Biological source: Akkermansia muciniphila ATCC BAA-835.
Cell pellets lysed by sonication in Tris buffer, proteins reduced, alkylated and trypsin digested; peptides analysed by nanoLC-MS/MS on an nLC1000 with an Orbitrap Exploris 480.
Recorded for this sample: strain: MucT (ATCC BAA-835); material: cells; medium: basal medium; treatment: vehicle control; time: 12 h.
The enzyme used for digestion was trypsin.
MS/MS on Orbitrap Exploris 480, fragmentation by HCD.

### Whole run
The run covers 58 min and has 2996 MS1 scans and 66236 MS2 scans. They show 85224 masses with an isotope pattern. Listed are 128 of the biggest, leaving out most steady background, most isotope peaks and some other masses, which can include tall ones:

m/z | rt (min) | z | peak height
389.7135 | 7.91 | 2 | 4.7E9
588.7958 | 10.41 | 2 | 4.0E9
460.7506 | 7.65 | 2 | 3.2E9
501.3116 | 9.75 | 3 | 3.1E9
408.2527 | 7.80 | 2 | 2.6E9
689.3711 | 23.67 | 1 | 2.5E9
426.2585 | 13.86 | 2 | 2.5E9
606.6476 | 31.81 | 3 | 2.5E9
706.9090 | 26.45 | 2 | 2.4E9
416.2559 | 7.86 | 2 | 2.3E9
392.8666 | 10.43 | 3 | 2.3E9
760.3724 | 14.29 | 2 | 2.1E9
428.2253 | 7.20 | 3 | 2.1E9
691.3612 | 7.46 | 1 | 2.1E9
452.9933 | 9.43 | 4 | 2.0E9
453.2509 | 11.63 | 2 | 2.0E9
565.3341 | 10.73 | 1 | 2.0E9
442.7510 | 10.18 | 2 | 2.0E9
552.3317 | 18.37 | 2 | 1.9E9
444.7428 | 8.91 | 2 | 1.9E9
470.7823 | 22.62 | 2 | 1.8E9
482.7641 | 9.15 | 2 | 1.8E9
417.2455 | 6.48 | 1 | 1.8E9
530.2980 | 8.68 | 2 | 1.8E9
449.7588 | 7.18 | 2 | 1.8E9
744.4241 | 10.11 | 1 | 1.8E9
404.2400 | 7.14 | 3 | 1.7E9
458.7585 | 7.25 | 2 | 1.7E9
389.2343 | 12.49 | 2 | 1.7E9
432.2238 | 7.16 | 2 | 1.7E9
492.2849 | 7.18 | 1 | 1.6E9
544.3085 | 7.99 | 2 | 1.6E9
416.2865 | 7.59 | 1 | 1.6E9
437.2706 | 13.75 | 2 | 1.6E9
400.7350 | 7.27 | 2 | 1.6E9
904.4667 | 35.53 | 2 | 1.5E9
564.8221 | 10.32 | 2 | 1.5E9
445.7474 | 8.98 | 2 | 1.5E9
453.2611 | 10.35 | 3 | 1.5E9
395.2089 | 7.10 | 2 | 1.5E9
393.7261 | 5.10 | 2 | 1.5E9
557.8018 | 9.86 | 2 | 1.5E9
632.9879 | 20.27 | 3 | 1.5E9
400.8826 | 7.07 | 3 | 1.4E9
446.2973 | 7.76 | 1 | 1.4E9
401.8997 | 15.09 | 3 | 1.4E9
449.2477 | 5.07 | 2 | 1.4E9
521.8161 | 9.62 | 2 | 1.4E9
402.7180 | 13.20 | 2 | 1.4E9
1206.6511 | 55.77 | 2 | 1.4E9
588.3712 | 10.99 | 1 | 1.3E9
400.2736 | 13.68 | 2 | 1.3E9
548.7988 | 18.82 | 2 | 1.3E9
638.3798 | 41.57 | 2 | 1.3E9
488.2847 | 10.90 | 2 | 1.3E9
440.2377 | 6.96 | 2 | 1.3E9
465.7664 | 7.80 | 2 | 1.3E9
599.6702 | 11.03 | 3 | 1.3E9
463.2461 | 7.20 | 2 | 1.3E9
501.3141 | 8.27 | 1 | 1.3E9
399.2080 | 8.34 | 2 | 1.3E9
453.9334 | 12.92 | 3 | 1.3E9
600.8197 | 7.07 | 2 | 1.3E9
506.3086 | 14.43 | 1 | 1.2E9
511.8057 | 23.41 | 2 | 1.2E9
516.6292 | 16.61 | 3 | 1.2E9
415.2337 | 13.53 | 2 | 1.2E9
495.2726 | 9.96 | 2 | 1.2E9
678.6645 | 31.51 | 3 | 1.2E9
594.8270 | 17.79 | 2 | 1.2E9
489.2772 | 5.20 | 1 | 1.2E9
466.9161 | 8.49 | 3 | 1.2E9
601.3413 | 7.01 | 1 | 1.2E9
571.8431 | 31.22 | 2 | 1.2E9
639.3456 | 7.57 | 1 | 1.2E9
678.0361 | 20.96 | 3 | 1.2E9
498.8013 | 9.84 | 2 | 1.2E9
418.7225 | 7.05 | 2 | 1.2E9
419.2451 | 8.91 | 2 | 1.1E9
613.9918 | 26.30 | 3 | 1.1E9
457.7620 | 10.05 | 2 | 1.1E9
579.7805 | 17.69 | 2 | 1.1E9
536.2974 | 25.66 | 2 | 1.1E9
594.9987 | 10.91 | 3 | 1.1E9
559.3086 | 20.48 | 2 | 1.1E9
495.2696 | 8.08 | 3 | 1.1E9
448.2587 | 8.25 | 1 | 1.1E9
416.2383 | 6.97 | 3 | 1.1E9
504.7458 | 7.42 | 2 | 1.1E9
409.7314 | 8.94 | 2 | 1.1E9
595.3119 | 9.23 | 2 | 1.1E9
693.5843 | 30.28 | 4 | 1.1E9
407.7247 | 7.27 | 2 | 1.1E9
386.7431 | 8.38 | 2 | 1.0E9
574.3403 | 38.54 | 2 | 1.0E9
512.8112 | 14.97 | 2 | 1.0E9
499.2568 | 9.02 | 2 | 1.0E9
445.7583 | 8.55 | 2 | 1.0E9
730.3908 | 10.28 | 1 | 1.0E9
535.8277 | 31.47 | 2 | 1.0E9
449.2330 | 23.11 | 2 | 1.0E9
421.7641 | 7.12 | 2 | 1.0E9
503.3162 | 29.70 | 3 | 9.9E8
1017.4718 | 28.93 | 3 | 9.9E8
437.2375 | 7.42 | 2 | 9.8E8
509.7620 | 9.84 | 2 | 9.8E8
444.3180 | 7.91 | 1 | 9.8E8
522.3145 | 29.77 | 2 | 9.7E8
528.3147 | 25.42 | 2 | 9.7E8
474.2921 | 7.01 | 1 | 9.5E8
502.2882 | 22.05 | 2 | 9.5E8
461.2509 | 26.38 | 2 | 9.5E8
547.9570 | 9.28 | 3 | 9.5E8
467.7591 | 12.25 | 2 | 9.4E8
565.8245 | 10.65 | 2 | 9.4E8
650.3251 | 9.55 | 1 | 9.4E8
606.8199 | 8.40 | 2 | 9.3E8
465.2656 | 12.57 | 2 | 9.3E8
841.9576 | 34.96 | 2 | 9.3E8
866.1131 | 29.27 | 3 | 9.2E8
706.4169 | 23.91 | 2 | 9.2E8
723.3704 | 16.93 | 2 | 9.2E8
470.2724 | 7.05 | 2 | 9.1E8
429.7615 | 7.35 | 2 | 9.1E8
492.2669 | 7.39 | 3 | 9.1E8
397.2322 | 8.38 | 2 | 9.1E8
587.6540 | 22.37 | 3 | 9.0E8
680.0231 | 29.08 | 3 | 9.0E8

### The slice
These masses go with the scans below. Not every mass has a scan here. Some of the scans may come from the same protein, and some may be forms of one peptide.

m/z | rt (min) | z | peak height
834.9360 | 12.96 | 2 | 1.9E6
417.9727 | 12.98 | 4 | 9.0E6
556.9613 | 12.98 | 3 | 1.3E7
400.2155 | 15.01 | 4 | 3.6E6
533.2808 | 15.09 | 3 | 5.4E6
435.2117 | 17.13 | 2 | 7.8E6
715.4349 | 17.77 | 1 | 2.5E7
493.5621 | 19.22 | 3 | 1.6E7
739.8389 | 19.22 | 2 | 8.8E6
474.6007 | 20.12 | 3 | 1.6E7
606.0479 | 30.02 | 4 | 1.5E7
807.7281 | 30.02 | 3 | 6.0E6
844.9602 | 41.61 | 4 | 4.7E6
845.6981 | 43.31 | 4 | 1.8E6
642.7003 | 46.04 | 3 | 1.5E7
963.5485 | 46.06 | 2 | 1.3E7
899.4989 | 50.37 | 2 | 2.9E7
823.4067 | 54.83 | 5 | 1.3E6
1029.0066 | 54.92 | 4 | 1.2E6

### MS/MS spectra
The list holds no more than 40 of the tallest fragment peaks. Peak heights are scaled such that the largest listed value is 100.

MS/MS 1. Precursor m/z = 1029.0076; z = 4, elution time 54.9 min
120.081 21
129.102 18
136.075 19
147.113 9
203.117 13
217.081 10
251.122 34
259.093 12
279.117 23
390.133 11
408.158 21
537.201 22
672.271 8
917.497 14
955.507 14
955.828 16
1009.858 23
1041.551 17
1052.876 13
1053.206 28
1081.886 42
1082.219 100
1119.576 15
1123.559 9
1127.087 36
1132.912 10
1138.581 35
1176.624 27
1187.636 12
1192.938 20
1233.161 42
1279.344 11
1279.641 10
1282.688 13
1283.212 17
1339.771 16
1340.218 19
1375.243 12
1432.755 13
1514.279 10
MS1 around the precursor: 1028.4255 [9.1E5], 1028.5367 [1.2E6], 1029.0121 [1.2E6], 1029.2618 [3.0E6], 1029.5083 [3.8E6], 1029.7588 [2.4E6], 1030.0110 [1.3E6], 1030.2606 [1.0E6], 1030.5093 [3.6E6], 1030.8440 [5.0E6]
ID: FMEEYGLSEYDANVLVGDLELARFFEEAARGTASGKK
P(correct): 0.90
Could also be: none in contention
Fragment annotation: y30(3+) M+1 = 1082.219 | y30(3+) = 1081.886 | y23(2+) = 1233.161 | y21(2+) = 1127.087 | y32(3+) = 1138.581 | a2 = 251.122 | y29(3+) M+1 = 1053.206 | y22(2+) = 1176.624 | b2 = 279.117 | y28(3+) = 1009.858 | b4 = 537.201 | imm F = 120.081 | b3 = 408.158 | y33(3+) = 1192.938 | imm Y = 136.075 | y1-H2O = 129.102 | y31(3+) = 1119.576 | y27(3+) = 955.507 | y29(3+) = 1052.876 | y27(2+) = 1432.755 | y24(2+) = 1282.688 | int. EE = 259.093 | y26(2+) = 1375.243 | int. MEE = 390.133 | y28(2+) = 1514.279 | int. SE = 217.081 | y1 = 147.113

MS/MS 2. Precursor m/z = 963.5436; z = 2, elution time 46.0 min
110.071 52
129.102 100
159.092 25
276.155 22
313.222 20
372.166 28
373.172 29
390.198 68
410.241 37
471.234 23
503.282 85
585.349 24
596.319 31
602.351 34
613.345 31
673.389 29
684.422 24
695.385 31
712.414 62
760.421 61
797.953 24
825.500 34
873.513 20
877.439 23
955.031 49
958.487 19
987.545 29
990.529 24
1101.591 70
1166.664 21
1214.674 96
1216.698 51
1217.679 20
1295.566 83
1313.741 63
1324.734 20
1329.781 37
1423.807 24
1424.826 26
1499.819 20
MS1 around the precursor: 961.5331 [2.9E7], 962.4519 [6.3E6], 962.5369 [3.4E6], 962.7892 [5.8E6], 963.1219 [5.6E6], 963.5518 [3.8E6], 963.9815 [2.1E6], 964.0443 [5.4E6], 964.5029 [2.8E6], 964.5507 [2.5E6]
ID: KIANWVINNISAVLNEK
P(correct): 0.99
Could also be: none in contention
Fragment annotation: y1-H2O = 129.102 | y11 = 1214.674 | y4 = 503.282 | y10 = 1101.591 | y3 = 390.198 | y12 = 1313.741 | b6 = 712.414 | y7 = 760.421 | parent-NH3(2+) = 955.031 | b4-NH3 = 410.241 | b7 = 825.500 | y5 = 602.351 | b6-NH3 = 695.385 | b5 = 613.345 | b5-NH3 = 596.319 | y6 = 673.389 | y3-NH3 = 373.172 | y9 = 987.545 | int. ANW = 372.166 | imm W = 159.092 | b13 = 1423.807 | a5 = 585.349 | a6 = 684.422 | int. ANWV = 471.234 | y2 = 276.155 | b10 = 1166.664 | y13 = 1499.819 | b3 = 313.222 | b12 = 1324.734

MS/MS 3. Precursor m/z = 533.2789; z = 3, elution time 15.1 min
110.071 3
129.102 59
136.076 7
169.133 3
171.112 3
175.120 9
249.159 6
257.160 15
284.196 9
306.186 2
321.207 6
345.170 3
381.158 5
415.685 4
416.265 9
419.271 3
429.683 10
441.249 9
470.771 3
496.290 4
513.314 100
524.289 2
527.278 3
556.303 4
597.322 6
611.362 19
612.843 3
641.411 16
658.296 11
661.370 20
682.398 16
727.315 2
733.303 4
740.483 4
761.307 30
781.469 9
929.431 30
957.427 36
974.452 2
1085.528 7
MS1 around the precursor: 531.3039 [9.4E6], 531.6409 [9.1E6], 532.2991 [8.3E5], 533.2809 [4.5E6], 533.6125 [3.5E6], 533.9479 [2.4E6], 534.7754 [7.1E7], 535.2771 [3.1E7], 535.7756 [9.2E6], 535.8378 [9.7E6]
ID: GMRPSECPVKPGAIR
P(correct): 0.90
Could also be: none in contention
Fragment annotation: y5 = 513.314 | b9 = 957.427 | b7 = 761.307 | a9 = 929.431 | y6 = 641.411 | y5(2+) = 257.160 | b6 = 658.296 | b8(2+) = 429.683 | y1 = 175.120 | y4 = 416.265 | b10 = 1085.528 | y6(2+) = 321.207 | b7(2+) = 381.158 | y7 = 740.483 | y5-NH3 = 496.290 | b3 = 345.170 | y9(2+) = 470.771 | y8(2+) = 419.271 | parent-H2O(3+) = 527.278
Further peaks fit a co-eluting peptide: GLIVAPPRGGK (2+, m/z 532.83): b2 = 171.112 | b3 = 284.196 | y6 = 611.362 | y7 = 682.398 | y8 = 781.469

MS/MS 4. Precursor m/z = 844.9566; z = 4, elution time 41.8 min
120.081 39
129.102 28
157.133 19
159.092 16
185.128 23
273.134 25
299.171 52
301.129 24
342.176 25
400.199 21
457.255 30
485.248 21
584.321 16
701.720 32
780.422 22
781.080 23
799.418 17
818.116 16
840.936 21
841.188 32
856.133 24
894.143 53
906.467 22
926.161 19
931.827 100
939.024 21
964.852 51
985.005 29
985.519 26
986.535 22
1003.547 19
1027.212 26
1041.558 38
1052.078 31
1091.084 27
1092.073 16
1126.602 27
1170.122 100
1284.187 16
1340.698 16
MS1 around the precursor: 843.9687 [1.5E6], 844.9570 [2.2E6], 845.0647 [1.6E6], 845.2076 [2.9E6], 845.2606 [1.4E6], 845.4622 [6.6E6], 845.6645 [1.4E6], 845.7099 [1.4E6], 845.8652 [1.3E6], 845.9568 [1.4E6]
ID: IANWVINNISAVLNEKGMRPSECPVKPGAIR
P(correct): 0.90
Could also be: none in contention
Fragment annotation: y26(3+) = 931.827 | y22(2+) = 1170.122 | y25(3+) = 894.143 | b3 = 299.171 | y27(3+) = 964.852 | y19(2+) = 1041.558 | a4 = 457.255 | y18(2+) = 985.005 | y20(2+) = 1091.084 | y21(2+) = 1126.602 | int. NW-CO = 273.134 | int. INN = 342.176 | int. NW = 301.129 | y24(3+) = 856.133 | b2 = 185.128 | y22(3+) = 780.422 | b4 = 485.248 | int. NWV = 400.199 | a2 = 157.133 | y15(2+) = 799.418 | y23(3+) = 818.116 | imm W = 159.092 | b5 = 584.321 | y25(2+) = 1340.698

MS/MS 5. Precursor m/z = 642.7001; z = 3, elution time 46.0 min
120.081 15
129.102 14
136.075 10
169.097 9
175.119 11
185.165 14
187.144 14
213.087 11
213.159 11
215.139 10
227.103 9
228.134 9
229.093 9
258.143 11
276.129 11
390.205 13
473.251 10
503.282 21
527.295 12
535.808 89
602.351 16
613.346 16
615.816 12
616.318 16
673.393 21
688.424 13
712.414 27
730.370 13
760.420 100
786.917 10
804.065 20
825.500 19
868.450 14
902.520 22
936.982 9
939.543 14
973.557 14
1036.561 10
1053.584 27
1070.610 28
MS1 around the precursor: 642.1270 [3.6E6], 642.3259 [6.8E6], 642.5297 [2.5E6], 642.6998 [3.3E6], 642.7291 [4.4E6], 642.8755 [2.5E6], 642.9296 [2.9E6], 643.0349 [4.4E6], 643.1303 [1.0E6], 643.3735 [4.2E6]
Same neutral mass as scan 2, in a different charge state and at about the same time. The peaks in common include that scan's b5, b6, b7, y4, y5, y6 and y7.
ID: KIANWVINNISAVLNEK
P(correct): 0.99
Could also be: none in contention
Fragment annotation: y7 = 760.420 | b6 = 712.414 | b9 = 1053.584 | y6 = 673.393 | y4 = 503.282 | b7 = 825.500 | b5 = 613.346 | y5 = 602.351 | int. VI-CO = 185.165 | y1-H2O = 129.102 | b8 = 939.543 | b9(2+) = 527.295 | y2-H2O = 258.143 | int. VI = 213.159 | b9-NH3 = 1036.561 | int. NN = 229.093 | int. IN = 228.134
Further peaks fit a co-eluting peptide: LTPADVVSILEK (2+, m/z 642.88): b2 = 215.139 | y6 = 688.424 | y8 = 902.520 | y9 = 973.557 | y10 = 1070.610

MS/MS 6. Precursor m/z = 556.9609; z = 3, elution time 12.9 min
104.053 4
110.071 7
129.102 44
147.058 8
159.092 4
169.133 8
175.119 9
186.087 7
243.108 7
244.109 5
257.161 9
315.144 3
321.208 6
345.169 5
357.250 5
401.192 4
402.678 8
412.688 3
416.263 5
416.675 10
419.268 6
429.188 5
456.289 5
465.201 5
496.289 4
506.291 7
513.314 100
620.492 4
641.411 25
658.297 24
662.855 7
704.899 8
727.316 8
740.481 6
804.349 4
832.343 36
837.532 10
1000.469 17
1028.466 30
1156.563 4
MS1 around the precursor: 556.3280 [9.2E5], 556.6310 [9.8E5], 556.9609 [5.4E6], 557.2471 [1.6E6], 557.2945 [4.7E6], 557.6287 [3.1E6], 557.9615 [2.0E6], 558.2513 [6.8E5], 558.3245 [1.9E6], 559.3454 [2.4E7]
Compared with scan 3, this peptide measures about 71.05 Da heavier. Shared peaks include that scan's y1, y4, y5, y5(2+), y6, y6(2+), y7 and y8(2+). Shifted by that mass, divided by the ion's charge: that scan's b7 to 832.343, b7(2+) to 416.675, b8(2+) to 465.201, b9 to 1028.466, b10 to 1156.563.
ID: GMRPSEC(pam)PVKPGAIR
P(correct): 0.90
Could also be: none in contention
Fragment annotation: y5 = 513.314 | b7 = 832.343 | b9 = 1028.466 | y6 = 641.411 | b6 = 658.297 | a9 = 1000.469 | y8 = 837.532 | b7(2+) = 416.675 | y1 = 175.119 | y5(2+) = 257.161 | y9(2+) = 506.291 | y12(2+) = 662.855 | y6(2+) = 321.208 | y7 = 740.481 | y8(2+) = 419.268 | b8(2+) = 465.201 | b3 = 345.169 | y4 = 416.263 | a7 = 804.349 | imm M = 104.053 | y5-NH3 = 496.289 | b10 = 1156.563

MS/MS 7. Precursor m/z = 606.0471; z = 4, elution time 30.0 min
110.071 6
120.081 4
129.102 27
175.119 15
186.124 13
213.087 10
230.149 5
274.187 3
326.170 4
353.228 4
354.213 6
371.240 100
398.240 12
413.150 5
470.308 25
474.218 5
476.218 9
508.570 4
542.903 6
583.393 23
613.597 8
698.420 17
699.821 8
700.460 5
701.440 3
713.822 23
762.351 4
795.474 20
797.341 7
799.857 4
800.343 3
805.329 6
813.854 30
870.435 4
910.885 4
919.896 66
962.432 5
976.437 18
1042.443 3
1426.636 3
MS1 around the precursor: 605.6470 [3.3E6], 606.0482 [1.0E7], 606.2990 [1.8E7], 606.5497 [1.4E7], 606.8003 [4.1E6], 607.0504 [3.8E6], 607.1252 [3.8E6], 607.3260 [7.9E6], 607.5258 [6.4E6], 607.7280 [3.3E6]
ID: TKEDAHDYRYFPCPDLVPVR
P(correct): 0.99
Could also be: none in contention
Fragment annotation: y3 = 371.240 | b15(2+) = 919.896 | b13(2+) = 813.854 | y4 = 470.308 | b11(2+) = 713.822 | y5 = 583.393 | y7 = 795.474 | b16(2+) = 976.437 | y6 = 698.420 | y1 = 175.119 | y3(2+) = 186.124 | y7(2+) = 398.240 | int. PD = 213.087 | b11(3+) = 476.218 | b15(3+) = 613.597 | b7 = 797.341 | y3-NH3 = 354.213 | b13(3+) = 542.903 | imm H = 110.071 | int. PCPD = 413.150 | b4 = 474.218 | b2 = 230.149 | int. PDL = 326.170 | imm F = 120.081 | b12(2+) = 762.351 | b15-H2O(2+) = 910.885 | y14(2+) = 870.435 | y3-H2O = 353.228 | b12(3+) = 508.570 | b11 = 1426.636 | y2 = 274.187

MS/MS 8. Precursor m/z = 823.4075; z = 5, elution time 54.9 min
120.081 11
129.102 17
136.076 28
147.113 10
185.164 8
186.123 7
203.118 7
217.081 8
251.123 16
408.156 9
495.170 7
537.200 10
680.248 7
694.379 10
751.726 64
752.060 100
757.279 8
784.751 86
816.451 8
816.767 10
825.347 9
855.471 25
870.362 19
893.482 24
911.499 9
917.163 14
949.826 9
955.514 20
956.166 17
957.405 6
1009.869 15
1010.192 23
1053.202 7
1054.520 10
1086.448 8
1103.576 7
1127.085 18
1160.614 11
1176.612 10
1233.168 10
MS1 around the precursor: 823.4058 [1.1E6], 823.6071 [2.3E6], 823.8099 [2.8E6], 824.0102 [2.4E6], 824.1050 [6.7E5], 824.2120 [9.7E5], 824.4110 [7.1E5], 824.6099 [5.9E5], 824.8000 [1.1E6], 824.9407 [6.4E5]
The same neutral mass as scan 1, in a different charge state and at about the same time. Shared peaks include scan 1's b3, b4, y1, y21(2+), y22(2+), y23(2+), y27(3+) and y28(3+).
ID: FMEEYGLSEYDANVLVGDLELARFFEEAARGTASGKK
P(correct): 0.90
Could also be: none in contention
Fragment annotation: y21(3+) M+1 = 752.060 | y22(3+) = 784.751 | y21(3+) = 751.726 | imm Y = 136.076 | y24(3+) = 855.471 | y25(3+) = 893.482 | y27(3+) = 955.514 | b7 = 870.362 | y21(2+) = 1127.085 | y1-H2O = 129.102 | a2 = 251.123 | y28(3+) = 1009.869 | y26(3+) = 917.163 | imm F = 120.081 | y1 = 147.113 | y23(2+) = 1233.168 | y22(2+) = 1176.612 | b4 = 537.200 | y19(3+) = 694.379 | b3 = 408.156 | y17-NH3(2+) = 911.499 | b6 = 757.279 | b9 = 1086.448 | int. SE = 217.081 | int. GK = 186.123 | int. SEYD = 495.170 | b8 = 957.405

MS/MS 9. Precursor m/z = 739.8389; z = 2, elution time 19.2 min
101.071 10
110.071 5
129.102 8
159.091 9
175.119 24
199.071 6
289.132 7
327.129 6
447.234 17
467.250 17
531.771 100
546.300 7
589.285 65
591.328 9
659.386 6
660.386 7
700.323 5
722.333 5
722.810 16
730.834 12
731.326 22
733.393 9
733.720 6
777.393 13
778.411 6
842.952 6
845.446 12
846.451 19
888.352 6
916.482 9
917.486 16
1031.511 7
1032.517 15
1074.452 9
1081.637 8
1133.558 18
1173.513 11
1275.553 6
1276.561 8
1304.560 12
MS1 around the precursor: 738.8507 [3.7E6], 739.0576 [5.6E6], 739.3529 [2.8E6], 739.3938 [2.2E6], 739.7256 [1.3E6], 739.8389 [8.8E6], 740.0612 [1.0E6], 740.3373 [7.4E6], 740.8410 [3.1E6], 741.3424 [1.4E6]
ID: WDDERGESVVMR
P(correct): 0.99
Could also be: none in contention
Fragment annotation: y9(2+) = 531.771 | y10(2+) = 589.285 | y1 = 175.119 | parent-NH3(2+) = 731.326 | y8(2+) = 467.250 | y7 = 777.393 | b11 = 1304.560 | parent-H2O(2+) = 730.834 | b10 = 1173.513 | b9 = 1074.452 | imm W = 159.091 | y5 = 591.328 | a11 = 1276.561 | y2-NH3 = 289.132 | b7 = 888.352 | y11-NH3 = 1275.553

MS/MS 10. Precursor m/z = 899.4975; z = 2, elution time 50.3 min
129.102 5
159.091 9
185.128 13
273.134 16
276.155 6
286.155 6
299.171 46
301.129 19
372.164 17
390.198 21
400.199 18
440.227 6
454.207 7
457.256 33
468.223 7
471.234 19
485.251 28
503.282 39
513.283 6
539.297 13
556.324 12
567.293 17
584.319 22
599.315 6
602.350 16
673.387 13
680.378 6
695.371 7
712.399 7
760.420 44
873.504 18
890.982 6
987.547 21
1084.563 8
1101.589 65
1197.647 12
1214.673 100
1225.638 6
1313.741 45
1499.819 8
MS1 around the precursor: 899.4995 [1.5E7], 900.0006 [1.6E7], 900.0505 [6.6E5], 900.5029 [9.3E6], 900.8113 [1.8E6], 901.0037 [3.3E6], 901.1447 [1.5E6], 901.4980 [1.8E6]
Relative to scan 2, this peptide measures about 128.09 Da lighter. The peaks in common include scan 2's y5, y6, y7, y9, y10, y11, y12 and y13. Moved by the same mass: that scan's b3 to 185.128 (b2 here), b5 to 485.251 (b4 here), b6 to 584.319 (b5 here).
ID: IANWVINNISAVLNEK
P(correct): 0.99
Could also be: none in contention
Fragment annotation: y11 = 1214.673 | y10 = 1101.589 | b3 = 299.171 | y12 = 1313.741 | y7 = 760.420 | y4 = 503.282 | a4 = 457.256 | b4 = 485.251 | b5 = 584.319 | y3 = 390.198 | y9 = 987.547 | int. ANWV = 471.234 | int. NW = 301.129 | int. NWV = 400.199 | y8 = 873.504 | b5-NH3 = 567.293 | int. ANW = 372.164 | int. NW-CO = 273.134 | y5 = 602.350 | y6 = 673.387 | b2 = 185.128 | y11-NH3 = 1197.647 | a5 = 556.324 | imm W = 159.091 | y10-NH3 = 1084.563 | y13 = 1499.819 | b4-NH3 = 468.223 | int. WV = 286.155 | int. NWVI = 513.283 | b6-NH3 = 680.378 | y2 = 276.155 | parent-NH3(2+) = 890.982 | y1-H2O = 129.102

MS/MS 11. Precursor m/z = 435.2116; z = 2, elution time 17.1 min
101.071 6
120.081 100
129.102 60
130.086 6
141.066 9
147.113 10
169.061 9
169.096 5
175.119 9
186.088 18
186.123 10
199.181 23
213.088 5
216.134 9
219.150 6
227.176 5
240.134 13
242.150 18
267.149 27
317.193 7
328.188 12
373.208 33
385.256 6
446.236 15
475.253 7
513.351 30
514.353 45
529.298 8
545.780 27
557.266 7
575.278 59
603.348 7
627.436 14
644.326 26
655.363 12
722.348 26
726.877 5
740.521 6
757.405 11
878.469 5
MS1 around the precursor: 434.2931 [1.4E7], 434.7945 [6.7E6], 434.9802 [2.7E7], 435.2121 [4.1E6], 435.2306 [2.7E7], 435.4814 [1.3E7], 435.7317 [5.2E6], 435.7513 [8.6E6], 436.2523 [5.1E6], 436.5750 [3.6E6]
ID: FFEEAAR
P(correct): 0.99
Could also be: none in contention
Fragment annotation: imm F = 120.081 | y5 = 575.278 | a2 = 267.149 | y6 = 722.348 | y4 = 446.236 | y1 = 175.119 | y5-H2O = 557.266 | y3 = 317.193
Further peaks fit a co-eluting peptide: LLDGVPEK (2+, m/z 435.75): y1 = 147.113 | b2 = 227.176 | y3 = 373.208 | y5 = 529.298 | y6 = 644.326 | y7 = 757.405

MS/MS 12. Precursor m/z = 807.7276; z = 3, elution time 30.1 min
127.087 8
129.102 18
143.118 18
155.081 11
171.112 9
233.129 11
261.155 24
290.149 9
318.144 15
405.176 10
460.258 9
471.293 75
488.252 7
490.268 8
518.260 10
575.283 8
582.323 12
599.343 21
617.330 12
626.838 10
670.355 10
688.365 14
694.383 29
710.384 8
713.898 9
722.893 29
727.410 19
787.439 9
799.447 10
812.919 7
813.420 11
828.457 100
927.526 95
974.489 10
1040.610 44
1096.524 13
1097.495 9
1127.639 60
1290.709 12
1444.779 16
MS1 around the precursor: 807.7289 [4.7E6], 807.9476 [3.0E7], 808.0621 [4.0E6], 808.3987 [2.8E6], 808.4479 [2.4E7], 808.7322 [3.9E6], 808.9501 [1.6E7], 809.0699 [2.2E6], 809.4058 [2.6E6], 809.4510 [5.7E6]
ID: TKEDAHDYRYFPCPDLVPVR
P(correct): 0.60
Could also be: anything else, probability 0.40
Fragment annotation: y18(2+) = 1096.524 | y13(2+) M+1 = 813.420 | y16(2+) = 974.489 | y13(2+) = 812.919
Further peaks fit a co-eluting peptide: AVGPYSLVTQQPLGGK (2+, m/z 807.95): b2 = 171.112 | y3 = 261.155 | y5 = 471.293 | b5 = 488.252 | b6 = 575.283 | b7 = 688.365 | y7 = 727.410 | b8 = 787.439 | y8 = 828.457 | y9 = 927.526 | y10 = 1040.610 | y11 = 1127.639 | y12 = 1290.709 | y14 = 1444.779

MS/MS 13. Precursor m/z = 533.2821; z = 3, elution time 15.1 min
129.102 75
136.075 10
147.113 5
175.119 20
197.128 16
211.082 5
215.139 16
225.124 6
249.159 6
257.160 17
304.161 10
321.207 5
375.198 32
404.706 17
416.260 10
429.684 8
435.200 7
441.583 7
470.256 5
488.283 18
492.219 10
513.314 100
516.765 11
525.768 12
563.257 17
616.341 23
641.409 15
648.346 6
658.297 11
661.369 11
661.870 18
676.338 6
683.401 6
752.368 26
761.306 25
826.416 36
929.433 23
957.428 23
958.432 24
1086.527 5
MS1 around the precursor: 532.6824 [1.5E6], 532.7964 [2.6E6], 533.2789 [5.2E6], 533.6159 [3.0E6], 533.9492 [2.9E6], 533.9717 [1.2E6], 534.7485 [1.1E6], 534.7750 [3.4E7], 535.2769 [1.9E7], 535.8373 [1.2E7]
The same precursor as scan 3 and at about the same time. Recurring here: scan 3's b8(2+), b9, y1, y4, y5, y5(2+), y6 and y6(2+).
ID: GMRPSECPVKPGAIR
P(correct): 0.99
Could also be: none in contention
Fragment annotation: y5 = 513.314 | b7 = 761.306 | b9 M+1 = 958.432 | a9 = 929.433 | b9 = 957.428 | y1 = 175.119 | y5(2+) = 257.160 | y6 = 641.409 | b6 = 658.297 | y4 = 416.260 | b8(2+) = 429.684 | y6(2+) = 321.207

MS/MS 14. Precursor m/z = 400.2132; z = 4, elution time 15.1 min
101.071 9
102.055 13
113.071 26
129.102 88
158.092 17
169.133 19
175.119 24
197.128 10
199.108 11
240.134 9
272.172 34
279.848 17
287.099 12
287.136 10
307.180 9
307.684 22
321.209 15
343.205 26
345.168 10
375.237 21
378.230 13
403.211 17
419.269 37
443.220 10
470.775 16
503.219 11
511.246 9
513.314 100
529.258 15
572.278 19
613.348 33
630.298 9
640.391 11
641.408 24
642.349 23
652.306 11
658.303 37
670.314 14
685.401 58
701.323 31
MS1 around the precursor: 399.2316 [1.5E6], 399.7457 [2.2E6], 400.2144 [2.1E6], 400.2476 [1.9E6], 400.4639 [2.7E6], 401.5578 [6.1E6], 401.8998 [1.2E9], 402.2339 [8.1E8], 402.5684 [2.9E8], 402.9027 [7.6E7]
Same neutral mass as scan 13, in a different charge state and at about the same time. Recurring here: that scan's b6, y1, y5, y6 and y6(2+).
ID: GMRPSECPVKPGAIR
P(correct): 0.99
Could also be: none in contention
Fragment annotation: y5 = 513.314 | b6 = 658.303 | y8(2+) = 419.269 | y6 = 641.408 | y1 = 175.119 | y8(3+) = 279.848 | y1-NH3 = 158.092 | y9(2+) = 470.775 | b5 = 529.258 | y6(2+) = 321.209 | imm E = 102.055 | b3 = 345.168 | a6 = 630.298 | b5-H2O = 511.246

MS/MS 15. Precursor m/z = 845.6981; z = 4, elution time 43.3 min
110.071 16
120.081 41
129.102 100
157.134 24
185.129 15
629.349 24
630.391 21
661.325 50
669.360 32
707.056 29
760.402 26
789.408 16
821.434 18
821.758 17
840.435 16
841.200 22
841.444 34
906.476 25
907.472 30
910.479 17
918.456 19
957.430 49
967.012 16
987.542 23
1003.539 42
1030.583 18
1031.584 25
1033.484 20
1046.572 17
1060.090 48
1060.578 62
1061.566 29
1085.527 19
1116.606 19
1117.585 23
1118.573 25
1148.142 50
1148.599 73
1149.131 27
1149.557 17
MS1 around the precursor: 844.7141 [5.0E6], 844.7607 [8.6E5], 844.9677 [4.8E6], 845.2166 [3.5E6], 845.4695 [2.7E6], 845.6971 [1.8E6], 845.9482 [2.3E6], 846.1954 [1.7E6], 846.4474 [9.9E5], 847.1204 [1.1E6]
ID: GMRPSECPVKPGAIRELIAIIDDGTVSNNQAK
P(correct): 0.90
Could also be: none in contention
Fragment annotation: y1-H2O = 129.102 | y6 = 661.325 | b9 = 957.430 | b20(2+) = 1060.090 | b19(2+) = 1003.539 | parent-NH3(4+) = 841.444 | b19(3+) = 669.360 | b20(3+) = 707.056 | y7 = 760.402 | parent-H2O(4+) = 841.200 | y10 = 1033.484 | y9 = 918.456 | b10 = 1085.527 | b21(2+) = 1116.606 | b23(3+) = 821.434 | b24(3+) = 840.435

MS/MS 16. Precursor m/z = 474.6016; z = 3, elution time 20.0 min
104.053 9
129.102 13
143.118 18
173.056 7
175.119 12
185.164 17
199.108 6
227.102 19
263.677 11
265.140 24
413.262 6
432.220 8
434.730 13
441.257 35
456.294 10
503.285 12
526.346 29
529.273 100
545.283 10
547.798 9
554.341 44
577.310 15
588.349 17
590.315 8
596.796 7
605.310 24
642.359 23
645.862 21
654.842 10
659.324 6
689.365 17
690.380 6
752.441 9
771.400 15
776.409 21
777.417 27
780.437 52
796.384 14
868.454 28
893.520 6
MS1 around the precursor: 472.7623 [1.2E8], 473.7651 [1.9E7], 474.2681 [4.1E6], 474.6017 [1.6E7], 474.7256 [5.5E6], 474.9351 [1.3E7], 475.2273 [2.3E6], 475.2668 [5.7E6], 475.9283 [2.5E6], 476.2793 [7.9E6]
ID: VRGQIPELPQER
P(correct): 0.99
Could also be: none in contention
Fragment annotation: y4 = 529.273 | b7 = 780.437 | b5 = 554.341 | b4 = 441.257 | a5 = 526.346 | y7 = 868.454 | y4(2+) = 265.140 | y5 = 642.359 | int. PE = 227.102 | y6 = 771.400 | y7(2+) = 434.730 | y1 = 175.119 | a7 = 752.441 | y3 = 432.220 | a4 = 413.262 | int. PE-CO = 199.108 | b8 = 893.520

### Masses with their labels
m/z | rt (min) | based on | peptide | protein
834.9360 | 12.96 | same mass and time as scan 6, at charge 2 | GMRPSEC(pam)PVKPGAIR | gatB
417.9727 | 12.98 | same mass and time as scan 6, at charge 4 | GMRPSEC(pam)PVKPGAIR | gatB
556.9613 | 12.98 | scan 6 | GMRPSEC(pam)PVKPGAIR | gatB
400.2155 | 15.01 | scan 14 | GMRPSECPVKPGAIR | gatB
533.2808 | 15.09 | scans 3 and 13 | GMRPSECPVKPGAIR | gatB
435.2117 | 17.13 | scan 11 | FFEEAAR | gatB
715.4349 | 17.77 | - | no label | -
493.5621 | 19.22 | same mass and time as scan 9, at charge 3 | WDDERGESVVMR | gatB
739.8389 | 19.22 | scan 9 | WDDERGESVVMR | gatB
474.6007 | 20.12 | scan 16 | VRGQIPELPQER | gatB
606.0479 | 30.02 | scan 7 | TKEDAHDYRYFPCPDLVPVR | gatB
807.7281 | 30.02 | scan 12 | TKEDAHDYRYFPCPDLVPVR (uncertain) | gatB, if the peptide is right
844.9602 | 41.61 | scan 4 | IANWVINNISAVLNEKGMRPSECPVKPGAIR | gatB
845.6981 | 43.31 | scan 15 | GMRPSECPVKPGAIRELIAIIDDGTVSNNQAK | gatB
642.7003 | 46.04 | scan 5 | KIANWVINNISAVLNEK | gatB
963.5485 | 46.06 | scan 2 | KIANWVINNISAVLNEK | gatB
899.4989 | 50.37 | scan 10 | IANWVINNISAVLNEK | gatB
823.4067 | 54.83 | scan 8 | FMEEYGLSEYDANVLVGDLELARFFEEAARGTASGKK | gatB
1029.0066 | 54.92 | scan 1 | FMEEYGLSEYDANVLVGDLELARFFEEAARGTASGKK | gatB

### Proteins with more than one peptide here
- Scans 1, 2, 3, 4, 5, 6, 7, 8, 9, 10, 11, 13, 14, 15 and 16: 10 peptides of Aspartyl/glutamyl-tRNA(Asn/Gln) amidotransferase subunit B (gatB, B2UMA7). These scans cover residues 262-293, 301-312 and 316-400 of its 488 residues. Scan 12 may belong here too.